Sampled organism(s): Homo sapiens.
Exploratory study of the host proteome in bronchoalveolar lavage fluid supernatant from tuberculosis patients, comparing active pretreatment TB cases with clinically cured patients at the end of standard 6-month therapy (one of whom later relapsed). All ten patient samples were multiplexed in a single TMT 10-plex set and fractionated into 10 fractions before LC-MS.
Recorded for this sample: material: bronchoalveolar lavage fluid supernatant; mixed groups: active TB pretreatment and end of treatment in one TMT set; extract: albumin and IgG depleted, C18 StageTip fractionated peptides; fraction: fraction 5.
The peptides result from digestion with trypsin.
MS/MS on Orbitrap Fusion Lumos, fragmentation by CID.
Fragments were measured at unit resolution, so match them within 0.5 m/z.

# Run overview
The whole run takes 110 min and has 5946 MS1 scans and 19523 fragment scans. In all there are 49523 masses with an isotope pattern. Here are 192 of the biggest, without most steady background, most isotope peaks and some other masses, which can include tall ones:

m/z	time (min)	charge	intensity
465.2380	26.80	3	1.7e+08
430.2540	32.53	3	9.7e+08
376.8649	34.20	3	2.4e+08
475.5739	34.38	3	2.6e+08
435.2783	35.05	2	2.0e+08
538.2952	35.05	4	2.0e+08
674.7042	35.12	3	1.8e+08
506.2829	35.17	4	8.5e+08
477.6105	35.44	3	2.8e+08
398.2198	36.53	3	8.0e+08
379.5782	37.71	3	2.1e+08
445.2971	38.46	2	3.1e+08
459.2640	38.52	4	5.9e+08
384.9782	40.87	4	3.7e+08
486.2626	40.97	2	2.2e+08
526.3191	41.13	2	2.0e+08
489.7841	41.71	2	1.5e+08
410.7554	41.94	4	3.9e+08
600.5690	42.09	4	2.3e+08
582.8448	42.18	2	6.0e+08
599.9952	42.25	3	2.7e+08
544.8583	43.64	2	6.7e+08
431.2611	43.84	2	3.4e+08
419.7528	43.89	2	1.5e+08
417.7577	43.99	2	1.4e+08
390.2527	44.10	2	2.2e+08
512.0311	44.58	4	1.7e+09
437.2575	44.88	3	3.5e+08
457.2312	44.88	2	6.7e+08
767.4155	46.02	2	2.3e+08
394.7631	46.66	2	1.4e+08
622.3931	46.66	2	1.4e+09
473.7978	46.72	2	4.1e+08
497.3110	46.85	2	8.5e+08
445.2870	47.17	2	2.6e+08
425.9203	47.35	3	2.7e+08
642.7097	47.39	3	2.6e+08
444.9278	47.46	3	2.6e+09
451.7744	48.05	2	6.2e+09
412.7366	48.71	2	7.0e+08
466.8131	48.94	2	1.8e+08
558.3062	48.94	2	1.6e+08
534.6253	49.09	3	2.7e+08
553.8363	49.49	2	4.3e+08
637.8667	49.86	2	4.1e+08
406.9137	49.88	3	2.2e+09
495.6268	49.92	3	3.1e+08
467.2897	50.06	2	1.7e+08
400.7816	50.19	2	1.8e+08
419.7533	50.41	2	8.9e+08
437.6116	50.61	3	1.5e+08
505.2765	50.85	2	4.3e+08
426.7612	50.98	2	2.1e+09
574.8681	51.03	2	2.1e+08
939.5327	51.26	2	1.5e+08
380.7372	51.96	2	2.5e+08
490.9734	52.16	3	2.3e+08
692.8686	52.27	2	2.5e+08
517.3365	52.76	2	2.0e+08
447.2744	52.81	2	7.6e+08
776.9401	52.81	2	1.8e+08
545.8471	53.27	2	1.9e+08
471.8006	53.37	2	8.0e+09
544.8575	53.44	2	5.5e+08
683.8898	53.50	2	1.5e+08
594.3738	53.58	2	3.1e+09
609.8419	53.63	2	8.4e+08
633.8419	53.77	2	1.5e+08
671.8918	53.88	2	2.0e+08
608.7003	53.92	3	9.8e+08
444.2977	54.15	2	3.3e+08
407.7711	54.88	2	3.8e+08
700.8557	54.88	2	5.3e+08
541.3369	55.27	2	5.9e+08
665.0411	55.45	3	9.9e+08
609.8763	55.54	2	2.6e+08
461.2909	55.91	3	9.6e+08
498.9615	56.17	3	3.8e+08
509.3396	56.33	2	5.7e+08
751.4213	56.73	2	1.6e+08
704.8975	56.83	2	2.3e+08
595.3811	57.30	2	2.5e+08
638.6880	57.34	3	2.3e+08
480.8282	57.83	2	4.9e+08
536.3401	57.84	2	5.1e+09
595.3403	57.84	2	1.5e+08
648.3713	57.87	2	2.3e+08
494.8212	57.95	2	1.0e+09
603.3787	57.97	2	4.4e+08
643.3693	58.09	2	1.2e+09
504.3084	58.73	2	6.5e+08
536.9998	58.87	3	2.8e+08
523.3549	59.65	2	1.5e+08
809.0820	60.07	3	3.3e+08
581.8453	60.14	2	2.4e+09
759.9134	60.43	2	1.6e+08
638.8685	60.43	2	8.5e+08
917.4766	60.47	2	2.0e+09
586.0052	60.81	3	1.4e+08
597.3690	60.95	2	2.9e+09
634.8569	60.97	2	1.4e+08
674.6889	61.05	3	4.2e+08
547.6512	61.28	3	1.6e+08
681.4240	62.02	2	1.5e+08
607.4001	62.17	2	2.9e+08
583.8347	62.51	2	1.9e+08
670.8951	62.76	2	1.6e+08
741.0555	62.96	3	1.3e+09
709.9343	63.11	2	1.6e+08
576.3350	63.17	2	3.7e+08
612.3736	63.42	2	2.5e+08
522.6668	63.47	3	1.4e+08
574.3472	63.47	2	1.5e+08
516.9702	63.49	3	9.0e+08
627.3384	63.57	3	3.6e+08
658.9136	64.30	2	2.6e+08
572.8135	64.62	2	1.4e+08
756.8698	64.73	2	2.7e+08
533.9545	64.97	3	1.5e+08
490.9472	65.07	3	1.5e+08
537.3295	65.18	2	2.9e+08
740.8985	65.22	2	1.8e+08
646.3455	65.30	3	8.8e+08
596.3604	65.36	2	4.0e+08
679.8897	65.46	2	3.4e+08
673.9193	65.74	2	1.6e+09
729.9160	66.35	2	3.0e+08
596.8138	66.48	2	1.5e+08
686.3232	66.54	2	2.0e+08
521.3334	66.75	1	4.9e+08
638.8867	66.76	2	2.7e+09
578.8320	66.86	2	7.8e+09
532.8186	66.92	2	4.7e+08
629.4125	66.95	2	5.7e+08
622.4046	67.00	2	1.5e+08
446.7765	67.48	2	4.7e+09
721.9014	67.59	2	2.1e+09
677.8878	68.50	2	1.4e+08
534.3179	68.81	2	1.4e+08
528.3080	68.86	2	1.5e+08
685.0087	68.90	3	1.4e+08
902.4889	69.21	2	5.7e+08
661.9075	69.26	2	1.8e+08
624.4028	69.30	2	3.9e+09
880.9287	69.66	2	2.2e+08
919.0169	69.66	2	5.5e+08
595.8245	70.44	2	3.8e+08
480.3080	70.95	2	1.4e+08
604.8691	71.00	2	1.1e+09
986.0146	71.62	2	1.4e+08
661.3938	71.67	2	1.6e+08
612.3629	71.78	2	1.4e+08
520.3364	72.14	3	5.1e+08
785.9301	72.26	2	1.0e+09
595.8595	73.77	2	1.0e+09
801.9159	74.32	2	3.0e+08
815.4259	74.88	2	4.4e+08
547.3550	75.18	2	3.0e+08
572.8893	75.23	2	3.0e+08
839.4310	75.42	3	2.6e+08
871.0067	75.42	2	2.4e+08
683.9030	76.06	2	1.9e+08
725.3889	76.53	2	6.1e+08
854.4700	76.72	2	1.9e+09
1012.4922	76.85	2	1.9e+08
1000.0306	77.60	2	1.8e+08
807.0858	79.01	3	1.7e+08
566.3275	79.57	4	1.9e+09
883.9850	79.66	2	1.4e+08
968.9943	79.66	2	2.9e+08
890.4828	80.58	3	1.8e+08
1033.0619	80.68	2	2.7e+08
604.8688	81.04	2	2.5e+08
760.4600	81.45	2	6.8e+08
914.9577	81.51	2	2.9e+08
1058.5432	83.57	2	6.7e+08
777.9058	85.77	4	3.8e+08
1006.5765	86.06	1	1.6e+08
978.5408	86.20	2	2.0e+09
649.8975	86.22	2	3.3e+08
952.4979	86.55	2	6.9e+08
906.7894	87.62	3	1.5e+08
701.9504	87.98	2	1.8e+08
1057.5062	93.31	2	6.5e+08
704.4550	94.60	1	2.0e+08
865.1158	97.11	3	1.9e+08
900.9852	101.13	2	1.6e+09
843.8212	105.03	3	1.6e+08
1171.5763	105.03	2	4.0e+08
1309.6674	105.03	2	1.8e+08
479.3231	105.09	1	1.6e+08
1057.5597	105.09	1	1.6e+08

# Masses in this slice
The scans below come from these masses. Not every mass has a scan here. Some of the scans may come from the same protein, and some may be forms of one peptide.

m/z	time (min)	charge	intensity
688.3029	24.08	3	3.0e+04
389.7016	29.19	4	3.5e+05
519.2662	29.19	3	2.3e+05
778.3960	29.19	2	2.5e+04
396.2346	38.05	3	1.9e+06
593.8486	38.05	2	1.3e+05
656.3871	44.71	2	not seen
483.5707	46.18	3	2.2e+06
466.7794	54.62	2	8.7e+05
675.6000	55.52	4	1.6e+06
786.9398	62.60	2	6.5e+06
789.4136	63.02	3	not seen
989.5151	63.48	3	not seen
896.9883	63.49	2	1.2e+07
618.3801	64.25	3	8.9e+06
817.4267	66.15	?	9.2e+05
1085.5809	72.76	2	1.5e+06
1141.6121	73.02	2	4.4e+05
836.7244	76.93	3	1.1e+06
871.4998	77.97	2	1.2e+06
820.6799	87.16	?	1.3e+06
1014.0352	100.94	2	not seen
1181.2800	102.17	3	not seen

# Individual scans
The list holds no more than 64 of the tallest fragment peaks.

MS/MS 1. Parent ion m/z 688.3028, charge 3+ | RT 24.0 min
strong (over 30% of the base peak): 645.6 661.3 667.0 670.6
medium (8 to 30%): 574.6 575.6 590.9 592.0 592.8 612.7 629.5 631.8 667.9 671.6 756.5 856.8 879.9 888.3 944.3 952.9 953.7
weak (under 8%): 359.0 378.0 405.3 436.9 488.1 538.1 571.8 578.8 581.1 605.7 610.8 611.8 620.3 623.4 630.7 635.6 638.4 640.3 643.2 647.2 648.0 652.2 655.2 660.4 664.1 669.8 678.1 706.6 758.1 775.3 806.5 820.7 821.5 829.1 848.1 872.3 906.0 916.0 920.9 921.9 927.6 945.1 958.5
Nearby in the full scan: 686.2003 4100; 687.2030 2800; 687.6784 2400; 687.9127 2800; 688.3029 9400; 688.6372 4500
Match: no peptide assigned

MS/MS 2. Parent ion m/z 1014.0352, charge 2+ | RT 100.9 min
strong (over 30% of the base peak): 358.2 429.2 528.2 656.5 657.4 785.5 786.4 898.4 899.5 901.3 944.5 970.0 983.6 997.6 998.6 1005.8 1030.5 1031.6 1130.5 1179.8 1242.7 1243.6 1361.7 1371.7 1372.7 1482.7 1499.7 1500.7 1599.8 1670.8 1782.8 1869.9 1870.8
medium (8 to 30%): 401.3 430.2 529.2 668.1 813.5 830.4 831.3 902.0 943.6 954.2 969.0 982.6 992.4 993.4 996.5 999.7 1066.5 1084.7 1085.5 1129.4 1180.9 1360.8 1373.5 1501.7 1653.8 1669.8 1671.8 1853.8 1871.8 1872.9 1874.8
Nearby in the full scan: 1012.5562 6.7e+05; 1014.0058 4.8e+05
Match: [+229.1629]-QAVQELVSLYYEEAR (prob. 0.99)
Protein: Alpha-N-acetylglucosaminidase (NAGLU, P54802)
Annotated peaks: b7 = 997.6, b5 = 785.5, b2 = 429.2, y8 = 1030.5, b6 = 898.4, b1 = 358.2, b4 = 656.5, b5 M+1 = 786.4, y12 = 1499.7, b7 M+1 = 998.6, y10 = 1242.7, y11 = 1371.7, y6 = 830.4, a2 = 401.3, b8 = 1084.7, y7 = 943.6, y14 = 1669.8, y9 = 1129.4, b10 = 1360.8

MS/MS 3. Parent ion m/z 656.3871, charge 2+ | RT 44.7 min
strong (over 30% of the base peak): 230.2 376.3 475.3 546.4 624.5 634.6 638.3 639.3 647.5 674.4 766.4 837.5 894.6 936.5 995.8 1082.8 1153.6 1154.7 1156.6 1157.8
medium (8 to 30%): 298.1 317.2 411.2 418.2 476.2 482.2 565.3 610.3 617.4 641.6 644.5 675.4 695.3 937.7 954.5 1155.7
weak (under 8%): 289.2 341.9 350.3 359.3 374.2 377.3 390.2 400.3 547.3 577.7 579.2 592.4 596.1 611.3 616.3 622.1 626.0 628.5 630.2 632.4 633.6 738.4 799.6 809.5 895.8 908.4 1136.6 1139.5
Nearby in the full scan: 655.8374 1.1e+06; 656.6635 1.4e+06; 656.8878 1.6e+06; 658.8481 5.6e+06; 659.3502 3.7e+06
Match: [+229.1629]-STGYGAAVK[+229.1629] (prob. 0.99)
Protein: All-trans-retinol dehydrogenase [NAD(+)] ADH7 (ADH7, P40394)
Annotated peaks: y6 = 837.5, parent-H2O 2+ = 647.5, b4 = 638.3, y1 = 376.3, y5 = 674.4, b8 = 936.5, y2 = 475.3, b6 = 766.4, y7 = 894.6, y3 = 546.4, a4 = 610.3, b5 = 695.3, y4 = 617.4, b1 = 317.2, b2 = 418.2, y5 M+1 = 675.4, y2 M+1 = 476.2, a2 = 390.2, a6 = 738.4, a1 = 289.2, y1 M+1 = 377.3, y7 M+1 = 895.8, y3 M+1 = 547.3, a7 = 809.5, y1-NH3 = 359.3, b2-H2O = 400.3

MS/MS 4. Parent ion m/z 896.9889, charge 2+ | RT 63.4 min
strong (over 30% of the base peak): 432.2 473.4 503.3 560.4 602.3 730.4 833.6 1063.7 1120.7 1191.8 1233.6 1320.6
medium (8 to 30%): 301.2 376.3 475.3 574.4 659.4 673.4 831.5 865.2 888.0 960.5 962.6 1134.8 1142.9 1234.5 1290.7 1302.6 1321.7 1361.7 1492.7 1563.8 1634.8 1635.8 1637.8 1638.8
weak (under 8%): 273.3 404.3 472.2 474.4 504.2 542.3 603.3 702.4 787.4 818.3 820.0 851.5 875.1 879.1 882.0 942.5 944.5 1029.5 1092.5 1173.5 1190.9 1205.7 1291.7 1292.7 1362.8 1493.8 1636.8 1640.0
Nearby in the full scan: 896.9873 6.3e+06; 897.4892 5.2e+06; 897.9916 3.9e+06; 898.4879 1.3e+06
Match: [+229.1629]-AMAVGATEC[+57.0215]ISPK[+229.1629] (prob. 0.99)
Protein: All-trans-retinol dehydrogenase [NAD(+)] ADH7 (ADH7, P40394)
Annotated peaks: y9 = 1191.8, y2 = 473.4, b11 = 1320.6, b3 = 503.3, b4 = 602.3, y3 = 560.4, b6 = 730.4, y7 = 1063.7, y5 = 833.6, b2 = 432.2, b10 = 1233.6, b9 = 1120.7, y10 = 1290.7, b5 = 659.4, b8 = 960.5, y11 = 1361.7, b7 = 831.5, y1 = 376.3, y6 = 962.6, parent-H2O 2+ = 888.0, y12 = 1492.7, b1 = 301.2, b11 M+1 = 1321.7, y4 = 673.4, b11-H2O = 1302.6, a3 = 475.3, a4 = 574.4, b10 M+1 = 1234.5, y10 M+1 = 1291.7, b8-H2O = 942.5, a2 = 404.3, a6 = 702.4, a10 = 1205.7, y3-H2O = 542.3, y2 M+1 = 474.4, a9 = 1092.5, y12 M+1 = 1493.8, y11 M+1 = 1362.8, y9-H2O = 1173.5, b3 M+1 = 504.2, b4 M+1 = 603.3, y6-H2O = 944.5, a1 = 273.3

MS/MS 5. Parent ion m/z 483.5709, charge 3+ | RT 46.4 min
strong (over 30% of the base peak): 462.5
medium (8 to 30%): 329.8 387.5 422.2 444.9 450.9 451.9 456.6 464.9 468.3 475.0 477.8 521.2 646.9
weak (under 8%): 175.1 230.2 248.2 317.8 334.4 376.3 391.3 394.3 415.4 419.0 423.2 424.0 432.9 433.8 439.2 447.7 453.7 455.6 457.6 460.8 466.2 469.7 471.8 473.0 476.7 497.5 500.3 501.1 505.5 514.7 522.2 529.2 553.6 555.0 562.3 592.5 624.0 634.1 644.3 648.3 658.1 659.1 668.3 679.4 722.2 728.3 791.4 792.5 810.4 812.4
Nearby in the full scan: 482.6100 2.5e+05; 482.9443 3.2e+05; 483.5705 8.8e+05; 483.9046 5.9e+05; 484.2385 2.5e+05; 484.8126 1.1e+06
Match: [+229.1629]-IWM[+15.9949]DHVSC[+57.0215]R (prob. 0.99)
Protein: Scavenger receptor cysteine-rich type 1 protein M130 (CD163, Q86VB7)
Annotated peaks: parent-H2O 3+ = 477.8, y7-H2O 2+ = 451.9, b5 2+ = 464.9, y6 2+ or b4-H2O 2+ = 387.5, y4 = 521.2, y3 = 422.2, y5 2+ = 329.8, y4 M+1 = 522.2, a3 = 648.3

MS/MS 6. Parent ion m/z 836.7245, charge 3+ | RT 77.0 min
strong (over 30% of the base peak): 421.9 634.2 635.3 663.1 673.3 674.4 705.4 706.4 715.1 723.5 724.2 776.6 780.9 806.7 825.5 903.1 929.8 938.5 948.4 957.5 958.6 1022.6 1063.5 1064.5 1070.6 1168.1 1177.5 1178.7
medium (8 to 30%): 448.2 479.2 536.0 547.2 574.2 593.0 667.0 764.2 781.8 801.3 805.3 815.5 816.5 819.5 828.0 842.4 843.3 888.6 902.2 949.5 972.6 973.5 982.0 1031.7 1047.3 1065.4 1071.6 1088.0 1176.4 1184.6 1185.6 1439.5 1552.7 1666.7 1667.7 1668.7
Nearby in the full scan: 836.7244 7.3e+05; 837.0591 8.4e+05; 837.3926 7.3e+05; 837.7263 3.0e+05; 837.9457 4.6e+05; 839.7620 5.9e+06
Match: [+229.1629]-WGTVC[+57.0215]DDNFNIDHASVIC[+57.0215]R (prob. 0.99)
Protein: Scavenger receptor cysteine-rich type 1 protein M130 (CD163, Q86VB7)
Annotated peaks: y8 = 957.5, y6 = 705.4, b9 2+ = 663.1, y5 = 634.2, y8 M+1 = 958.6, b8 = 1177.5, b7 = 1063.5, y12 2+ = 723.5, b4 = 673.3, y7 2+ = 421.9, y6 M+1 = 706.4, b7 M+1 = 1064.5, b6 = 948.4, y5 M+1 = 635.3, y9 = 1070.6, y13 2+ = 780.9, b11 2+ = 776.6, b4 M+1 = 674.4, b17 2+ = 1088.0, y10 = 1184.6, y9 M+1 = 1071.6, b6 M+1 = 949.5, b12 M+1 = 1667.7, y7 = 842.4, y18 2+ = 1047.3, b5-H2O = 815.5, y3 = 448.2, b12 = 1666.7, b15-H2O 2+ = 972.6, y10 2+ = 593.0, b13 2+ = 902.2, y4 = 547.2, b3 = 574.2, y9 2+ = 536.0, y8 2+ = 479.2

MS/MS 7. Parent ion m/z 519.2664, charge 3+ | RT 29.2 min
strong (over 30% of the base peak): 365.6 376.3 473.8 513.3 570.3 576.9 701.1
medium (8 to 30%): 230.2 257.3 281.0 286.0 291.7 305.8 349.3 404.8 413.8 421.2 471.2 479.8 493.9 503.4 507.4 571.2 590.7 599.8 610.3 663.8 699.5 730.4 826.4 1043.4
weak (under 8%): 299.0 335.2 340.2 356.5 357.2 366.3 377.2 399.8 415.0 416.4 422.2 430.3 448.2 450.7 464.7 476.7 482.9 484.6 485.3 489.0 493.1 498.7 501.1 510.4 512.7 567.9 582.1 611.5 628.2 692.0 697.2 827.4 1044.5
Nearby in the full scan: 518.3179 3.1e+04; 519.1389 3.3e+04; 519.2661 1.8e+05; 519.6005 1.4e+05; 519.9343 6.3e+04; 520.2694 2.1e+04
Match: [+229.1629]-WGHSEC[+57.0215]GHK[+229.1629] (prob. 0.99)
Protein: Scavenger receptor cysteine-rich type 1 protein M130 (CD163, Q86VB7)
Annotated peaks: y2 = 513.3, y1 = 376.3, y6 2+ = 473.8, y4 2+ = 365.6, y3 = 570.3, b3 = 610.3, b8 2+ = 590.7, b5 2+ = 413.8, y4 = 730.4, b5 = 826.4, b6 2+ = 493.9, b5-H2O 2+ = 404.8, y2 2+ = 257.3, y5-H2O 2+ = 421.2, b4 2+ = 349.3, b3 2+ = 305.8, y3 M+1 = 571.2, b7 = 1043.4, y3 2+ = 286.0, b4-H2O 2+ = 340.2, b4 = 697.2, y1 M+1 = 377.2, b7 M+1 = 1044.5, b5 M+1 = 827.4, y5 2+ = 430.3, b1 = 416.4

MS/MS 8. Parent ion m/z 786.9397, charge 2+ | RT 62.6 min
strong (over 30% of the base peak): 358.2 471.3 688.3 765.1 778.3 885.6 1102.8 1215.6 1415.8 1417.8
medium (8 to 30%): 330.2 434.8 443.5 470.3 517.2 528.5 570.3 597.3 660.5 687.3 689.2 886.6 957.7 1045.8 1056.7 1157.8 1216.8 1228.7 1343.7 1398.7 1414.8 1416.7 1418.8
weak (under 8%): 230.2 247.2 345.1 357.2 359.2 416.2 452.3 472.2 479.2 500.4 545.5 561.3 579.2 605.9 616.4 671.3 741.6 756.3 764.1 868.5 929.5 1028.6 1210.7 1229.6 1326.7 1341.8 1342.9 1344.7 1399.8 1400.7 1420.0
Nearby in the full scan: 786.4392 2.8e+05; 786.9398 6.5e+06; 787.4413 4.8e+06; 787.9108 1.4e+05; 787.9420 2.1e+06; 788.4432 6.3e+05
Match: [+229.1629]-QLGC[+57.0215]PTAVTAIGR (prob. 0.99)
Protein: Scavenger receptor cysteine-rich type 1 protein M130 (CD163, Q86VB7)
Annotated peaks: y11 = 1102.8, y9 = 885.6, y12 = 1215.6, b4 = 688.3, b1 = 358.2, parent-H2O 2+ = 778.3, b2 = 471.3, a4 = 660.5, b3 = 528.5, b8 = 1056.7, y10 = 1045.8, b7 = 957.7, a1 = 330.2, y12 M+1 = 1216.8, a2 or y9 2+ = 443.5, y5 = 517.2, b10 = 1228.7, b9 = 1157.8, b12 = 1398.7, y7 = 687.3, b4 M+1 = 689.2, b11 = 1341.8, y6 = 616.4, y4 = 416.2, b12 M+1 = 1399.8, b10-H2O = 1210.7, b1 M+1 = 359.2, b10 M+1 = 1229.6, b2 M+1 = 472.2, b11 M+1 = 1342.9, b4-NH3 = 671.3

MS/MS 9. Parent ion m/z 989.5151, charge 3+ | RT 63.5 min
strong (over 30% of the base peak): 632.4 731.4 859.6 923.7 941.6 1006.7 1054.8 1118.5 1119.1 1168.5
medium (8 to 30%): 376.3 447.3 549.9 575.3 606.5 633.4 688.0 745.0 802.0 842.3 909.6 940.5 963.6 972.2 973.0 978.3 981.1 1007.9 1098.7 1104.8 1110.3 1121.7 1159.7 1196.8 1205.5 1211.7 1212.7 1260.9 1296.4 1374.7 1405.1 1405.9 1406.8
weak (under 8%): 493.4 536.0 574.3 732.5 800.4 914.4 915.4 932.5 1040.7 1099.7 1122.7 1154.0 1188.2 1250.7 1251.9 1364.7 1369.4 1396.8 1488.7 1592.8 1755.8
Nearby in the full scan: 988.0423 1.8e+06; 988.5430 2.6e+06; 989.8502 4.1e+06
Match: [+229.1629]-TSRPENAIIYNNNEDFQVGQAK[+229.1629] (prob. 0.99)
Protein: Transketolase (TKT, P29401)
Annotated peaks: y4 = 632.4, b18 2+ = 1168.5, b17 2+ = 1118.5, y5 = 731.4, y6 = 859.6, y7 = 1006.7, b14 2+ = 923.7, b16 2+ = 1054.8, b15-H2O 2+ = 972.2, b9 = 1211.7, b20 2+ = 1260.9, b8 = 1098.7, b9 2+ = 606.5, b11 2+ = 745.0, b21 2+ = 1296.4, b12 2+ = 802.0, y8 = 1121.7, b19 2+ = 1196.8, y2 = 447.3, b10 2+ = 688.0, b8 2+ = 549.9, b15 2+ = 981.1, y1 = 376.3, b10 = 1374.7, y4 M+1 = 633.4, y3 = 575.3, b9 M+1 = 1212.7, y9 = 1250.7, y8 M+1 = 1122.7, b6 = 914.4, b3 = 574.3, b5 = 800.4, y5 M+1 = 732.5, b7 2+ = 493.4, y13 = 1755.8, b11 = 1488.7, b8 M+1 = 1099.7, y10 = 1364.7, y12 = 1592.8

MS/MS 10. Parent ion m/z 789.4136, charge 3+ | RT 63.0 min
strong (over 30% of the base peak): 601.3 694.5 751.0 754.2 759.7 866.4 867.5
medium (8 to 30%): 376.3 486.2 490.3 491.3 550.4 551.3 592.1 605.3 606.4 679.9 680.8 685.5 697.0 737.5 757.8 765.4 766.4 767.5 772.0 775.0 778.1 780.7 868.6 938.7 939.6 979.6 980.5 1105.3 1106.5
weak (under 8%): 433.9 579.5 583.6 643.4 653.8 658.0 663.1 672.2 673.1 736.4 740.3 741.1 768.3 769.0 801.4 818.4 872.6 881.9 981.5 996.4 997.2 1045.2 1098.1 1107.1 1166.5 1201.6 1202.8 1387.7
Match: [+229.1629]-RLASPSEETWITC[+57.0215]DNK[+229.1629] selected as M+1 (prob. 0.99)
Protein: Scavenger receptor cysteine-rich type 1 protein M130 (CD163, Q86VB7)
Annotated peaks: y5 = 866.4, y2 = 490.3, y4 = 765.4, y3 = 605.3, y6 = 979.6, b14 2+ = 938.7, b8 2+ = 550.4, y2 M+1 = 491.3, b5-NH3 = 737.5, y1 = 376.3, b12 2+ = 801.4, b5-H2O = 736.4, y5 2+ = 433.9

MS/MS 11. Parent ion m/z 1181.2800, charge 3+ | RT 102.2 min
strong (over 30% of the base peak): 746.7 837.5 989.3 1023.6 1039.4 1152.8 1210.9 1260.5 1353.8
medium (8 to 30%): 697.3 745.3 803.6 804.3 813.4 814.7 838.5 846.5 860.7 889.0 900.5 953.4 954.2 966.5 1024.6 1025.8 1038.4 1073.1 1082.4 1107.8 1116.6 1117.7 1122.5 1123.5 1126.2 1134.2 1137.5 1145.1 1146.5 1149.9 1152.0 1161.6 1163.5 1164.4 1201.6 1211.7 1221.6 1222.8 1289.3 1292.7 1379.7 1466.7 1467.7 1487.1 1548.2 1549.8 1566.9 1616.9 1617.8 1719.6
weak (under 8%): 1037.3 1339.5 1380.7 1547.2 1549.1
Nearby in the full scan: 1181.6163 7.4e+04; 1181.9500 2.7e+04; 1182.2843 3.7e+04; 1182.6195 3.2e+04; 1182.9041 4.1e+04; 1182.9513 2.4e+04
Match: [+229.1629]-ILTVEDHYYEGGIGEAVSSAVVGEPGITVTHL (prob. 0.99)
Protein: Transketolase (TKT, P29401)
Annotated peaks: b22 2+ = 1260.5, b21 2+ = 1210.9, b16 2+ = 989.3, y8 = 837.5, y10 = 1023.6, b10 2+ = 746.7, y10 M+1 = 1024.6, b18 2+ = 1082.4, b17 2+ = 1038.4, y8 M+1 = 838.5, b13 2+ = 860.7, y15 = 1466.7, y11 = 1122.5, y15 M+1 = 1467.7, b14 2+ = 889.0, b18-H2O 2+ = 1073.1, b19-H2O 2+ = 1116.6, b6 = 900.5, b20 2+ = 1161.6, b15 2+ = 953.4, y9 = 966.5, b20-H2O 2+ = 1152.0, b11 = 1549.8, b27 2+ = 1487.1, y14 = 1379.7, b21-H2O 2+ = 1201.6, y12 = 1221.6, y13 = 1292.7, y12 M+1 = 1222.8, y14 M+1 = 1380.7, b7 = 1037.3

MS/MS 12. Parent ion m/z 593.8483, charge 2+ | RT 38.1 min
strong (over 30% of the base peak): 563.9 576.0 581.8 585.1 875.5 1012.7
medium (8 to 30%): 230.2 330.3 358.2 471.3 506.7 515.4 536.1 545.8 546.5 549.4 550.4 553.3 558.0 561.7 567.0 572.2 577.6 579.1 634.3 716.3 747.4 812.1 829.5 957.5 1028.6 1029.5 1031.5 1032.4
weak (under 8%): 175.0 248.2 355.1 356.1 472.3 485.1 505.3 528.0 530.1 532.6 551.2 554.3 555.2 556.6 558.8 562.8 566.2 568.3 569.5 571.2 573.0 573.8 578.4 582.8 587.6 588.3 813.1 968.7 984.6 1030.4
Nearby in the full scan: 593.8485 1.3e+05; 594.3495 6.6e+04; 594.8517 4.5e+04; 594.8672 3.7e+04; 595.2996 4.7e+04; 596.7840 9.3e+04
Match: [+229.1629]-QLYLQHR (prob. 0.98)
Protein: Alpha-N-acetylglucosaminidase (NAGLU, P54802)
Annotated peaks: parent-H2O 2+ = 585.1, b5 = 875.5, b6 = 1012.7, y6 = 829.5, b2 = 471.3, y5 = 716.3, b1 = 358.2, b3 = 634.3, b4 = 747.4, y4 = 553.3, a1 = 330.3, a6 = 984.6, b2 M+1 = 472.3, y1 = 175.0

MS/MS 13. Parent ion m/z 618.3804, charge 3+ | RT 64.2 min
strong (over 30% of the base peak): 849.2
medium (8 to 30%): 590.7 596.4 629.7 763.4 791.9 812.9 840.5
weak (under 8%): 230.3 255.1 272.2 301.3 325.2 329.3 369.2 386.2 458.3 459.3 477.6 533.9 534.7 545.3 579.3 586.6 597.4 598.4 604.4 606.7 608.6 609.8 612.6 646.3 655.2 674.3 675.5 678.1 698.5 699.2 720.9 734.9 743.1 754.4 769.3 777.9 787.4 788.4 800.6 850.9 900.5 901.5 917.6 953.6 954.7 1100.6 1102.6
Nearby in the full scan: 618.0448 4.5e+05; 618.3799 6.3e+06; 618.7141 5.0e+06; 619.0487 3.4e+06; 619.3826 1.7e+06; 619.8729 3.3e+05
Match: [+229.1629]-VESELIK[+229.1629]PINPR (prob. 0.99)
Protein: Vitamin K-dependent protein S (PROS1, P07225)
Annotated peaks: b10 2+ = 791.9, b7 2+ = 629.7, y8 2+ = 590.7, y11 2+ = 763.4, b11 2+ = 840.5, y5 = 596.4, b4 = 674.3, y5 M+1 = 597.4, y10 2+ = 698.5, b5 = 787.4, y6 2+ = 477.6, b2 = 458.3, b4 M+1 = 675.5, b6 = 900.5, b1 = 329.3, y7 2+ = 533.9, b5 M+1 = 788.4, y2 = 272.2, b6 M+1 = 901.5, y6 = 953.6, y2-NH3 = 255.1, y6 M+1 = 954.7, b2 M+1 = 459.3

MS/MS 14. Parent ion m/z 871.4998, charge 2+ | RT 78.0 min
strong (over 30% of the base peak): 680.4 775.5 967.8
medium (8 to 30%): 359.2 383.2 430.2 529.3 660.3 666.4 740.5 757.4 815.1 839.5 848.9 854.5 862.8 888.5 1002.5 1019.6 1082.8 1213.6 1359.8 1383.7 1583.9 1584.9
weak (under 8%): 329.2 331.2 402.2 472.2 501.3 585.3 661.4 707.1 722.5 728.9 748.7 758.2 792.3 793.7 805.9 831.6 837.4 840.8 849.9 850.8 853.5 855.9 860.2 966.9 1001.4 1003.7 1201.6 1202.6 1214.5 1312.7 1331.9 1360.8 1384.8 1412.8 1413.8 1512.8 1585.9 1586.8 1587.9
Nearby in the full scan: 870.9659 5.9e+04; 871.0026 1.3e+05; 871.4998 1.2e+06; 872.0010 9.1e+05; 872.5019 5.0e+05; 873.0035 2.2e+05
Match: [+229.1629]-EAVMDINK[+229.1629]PGPL (prob. 0.99)
Protein: Vitamin K-dependent protein S (PROS1, P07225)
Annotated peaks: b8 2+ = 680.4, b5 = 775.5, y7 = 967.8, b5-H2O = 757.4, b8 = 1359.8, b3 = 529.3, y9 = 1213.6, y8 = 1082.8, b7 = 1002.5, y6 = 854.5, y5 = 740.5, b2 = 430.2, b4 = 660.3, b1 = 359.2, b6 = 888.5, y11 = 1383.7, y4 = 383.2, b9 2+ = 728.9, y10 = 1312.7, b8 M+1 = 1360.8, b11 2+ = 805.9, y9 M+1 = 1214.5, a3 = 501.3, a2 = 402.2, a1 = 331.2, y5-H2O = 722.5, b4 M+1 = 661.4, y11 M+1 = 1384.8, b5-H2O M+1 = 758.2, y6-NH3 = 837.4

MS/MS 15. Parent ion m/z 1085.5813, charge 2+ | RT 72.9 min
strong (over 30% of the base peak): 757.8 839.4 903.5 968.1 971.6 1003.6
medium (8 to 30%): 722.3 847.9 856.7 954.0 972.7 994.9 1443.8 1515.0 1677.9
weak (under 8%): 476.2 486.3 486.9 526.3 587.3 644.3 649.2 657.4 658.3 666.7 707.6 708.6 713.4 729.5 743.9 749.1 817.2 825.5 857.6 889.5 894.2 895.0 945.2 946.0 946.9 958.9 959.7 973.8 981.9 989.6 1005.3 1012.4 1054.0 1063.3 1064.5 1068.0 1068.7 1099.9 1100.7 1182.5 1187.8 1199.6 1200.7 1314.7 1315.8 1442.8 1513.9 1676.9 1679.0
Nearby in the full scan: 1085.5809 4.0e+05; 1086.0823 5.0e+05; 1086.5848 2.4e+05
Match: [+229.1629]-K[+229.1629]GIVDQSQQAYQEAF (prob. 0.99)
Protein: 14-3-3 protein zeta/delta (YWHAZ, P63104)
Annotated peaks: b12 2+ = 903.5, b3 or b10 2+ = 757.8, b5 = 971.6, b5 M+1 = 972.7, b9 2+ = 722.3, b4 = 856.7, b9 = 1442.8, b1 = 587.3, b11 = 1676.9, b8 = 1314.7, b10 = 1513.9, b6 = 1099.9, y10 = 1199.6, b2 = 644.3, a3 = 729.5, y10-NH3 = 1182.5, y5 = 657.4, y4-H2O = 476.2

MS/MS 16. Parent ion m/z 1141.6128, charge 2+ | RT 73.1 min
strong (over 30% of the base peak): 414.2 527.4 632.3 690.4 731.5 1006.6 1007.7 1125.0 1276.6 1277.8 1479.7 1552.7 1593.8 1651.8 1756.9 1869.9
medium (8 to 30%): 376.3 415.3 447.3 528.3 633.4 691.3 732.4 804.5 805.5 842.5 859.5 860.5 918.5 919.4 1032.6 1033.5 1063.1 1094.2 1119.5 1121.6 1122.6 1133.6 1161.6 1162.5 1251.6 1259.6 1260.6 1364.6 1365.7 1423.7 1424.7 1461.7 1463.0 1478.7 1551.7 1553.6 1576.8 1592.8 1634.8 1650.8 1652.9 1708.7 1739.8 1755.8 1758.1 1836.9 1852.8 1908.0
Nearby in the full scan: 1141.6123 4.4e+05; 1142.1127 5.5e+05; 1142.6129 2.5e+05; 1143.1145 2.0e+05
Relative to scan 9, this peptide measures about 684.31 Da lighter. Shared peaks include that scan's y4, y5, y6, y7, y8, y10, y12 and y13. Moved by the same mass: scan 9's b8 to 414.2 (b2 here), b9 to 527.4 (b3 here), b10 to 690.4 (b4 here), b11 to 804.5 (b5 here).
Match: [+229.1629]-AIIYNNNEDFQVGQAK[+229.1629] (prob. 0.99)
Protein: Transketolase (TKT, P29401)
Annotated peaks: y7 = 1006.6, y4 = 632.3, b3 = 527.4, b9 = 1276.6, b2 = 414.2, y5 = 731.5, b4 = 690.4, b5 = 804.5, y1 = 376.3, y4 M+1 = 633.4, y12 = 1592.8, y13 = 1755.8, y2 = 447.3, b12 = 1650.8, y6 = 859.5, b3 M+1 = 528.3, b4 M+1 = 691.3, y5 M+1 = 732.4, y8 = 1121.6, b6 = 918.5, b11 = 1551.7, y11 = 1478.7, b10 = 1423.7, b7 = 1032.6, b2 M+1 = 415.3, b9-NH3 = 1259.6, y10 = 1364.6, y6-NH3 = 842.5, y6 M+1 = 860.5, b8 = 1161.6, y11-NH3 = 1461.7

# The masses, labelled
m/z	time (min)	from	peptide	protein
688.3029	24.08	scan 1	unassigned	-
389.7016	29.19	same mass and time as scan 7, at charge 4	[+229.1629]-WGHSEC[+57.0215]GHK[+229.1629]	CD163
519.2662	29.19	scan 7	[+229.1629]-WGHSEC[+57.0215]GHK[+229.1629]	CD163
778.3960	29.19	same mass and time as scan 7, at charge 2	[+229.1629]-WGHSEC[+57.0215]GHK[+229.1629]	CD163
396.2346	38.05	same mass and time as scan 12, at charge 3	[+229.1629]-QLYLQHR	NAGLU
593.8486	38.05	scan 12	[+229.1629]-QLYLQHR	NAGLU
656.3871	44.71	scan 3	[+229.1629]-STGYGAAVK[+229.1629]	ADH7
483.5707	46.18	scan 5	[+229.1629]-IWM[+15.9949]DHVSC[+57.0215]R	CD163
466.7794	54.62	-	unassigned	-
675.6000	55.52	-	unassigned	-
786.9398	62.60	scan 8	[+229.1629]-QLGC[+57.0215]PTAVTAIGR	CD163
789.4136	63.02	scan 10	[+229.1629]-RLASPSEETWITC[+57.0215]DNK[+229.1629] selected as M+1	CD163
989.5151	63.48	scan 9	[+229.1629]-TSRPENAIIYNNNEDFQVGQAK[+229.1629]	TKT
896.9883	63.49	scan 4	[+229.1629]-AMAVGATEC[+57.0215]ISPK[+229.1629]	ADH7
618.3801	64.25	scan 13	[+229.1629]-VESELIK[+229.1629]PINPR	PROS1
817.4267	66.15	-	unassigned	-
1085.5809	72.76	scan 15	[+229.1629]-K[+229.1629]GIVDQSQQAYQEAF	YWHAZ
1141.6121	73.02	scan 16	[+229.1629]-AIIYNNNEDFQVGQAK[+229.1629]	TKT
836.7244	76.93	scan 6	[+229.1629]-WGTVC[+57.0215]DDNFNIDHASVIC[+57.0215]R	CD163
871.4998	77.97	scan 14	[+229.1629]-EAVMDINK[+229.1629]PGPL	PROS1
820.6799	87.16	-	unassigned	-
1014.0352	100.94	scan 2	[+229.1629]-QAVQELVSLYYEEAR	NAGLU
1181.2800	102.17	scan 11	[+229.1629]-ILTVEDHYYEGGIGEAVSSAVVGEPGITVTHL	TKT

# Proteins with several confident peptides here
- Scans 2 and 12: 2 peptides of Alpha-N-acetylglucosaminidase (NAGLU, P54802). These scans cover residues 222-228 and 566-580 of its 743 residues.
- Scans 3 and 4: 2 peptides of All-trans-retinol dehydrogenase [NAD(+)] ADH7 (ADH7, P40394). These scans cover residues 189-197 and 244-256 of its 386 residues.
- Scans 5, 6, 7, 8 and 10: 5 peptides of Scavenger receptor cysteine-rich type 1 protein M130 (CD163, Q86VB7). These scans cover residues 113-121, 180-198, 306-318, 913-928 and 1013-1021 of its 1156 residues.
- Scans 9, 11 and 16: 3 peptides of Transketolase (TKT, P29401). These scans cover residues 472-493 and 556-587 of its 623 residues.
- Scans 13 and 14: 2 peptides of Vitamin K-dependent protein S (PROS1, P07225). These scans cover residues 402-413 and 434-445 of its 676 residues.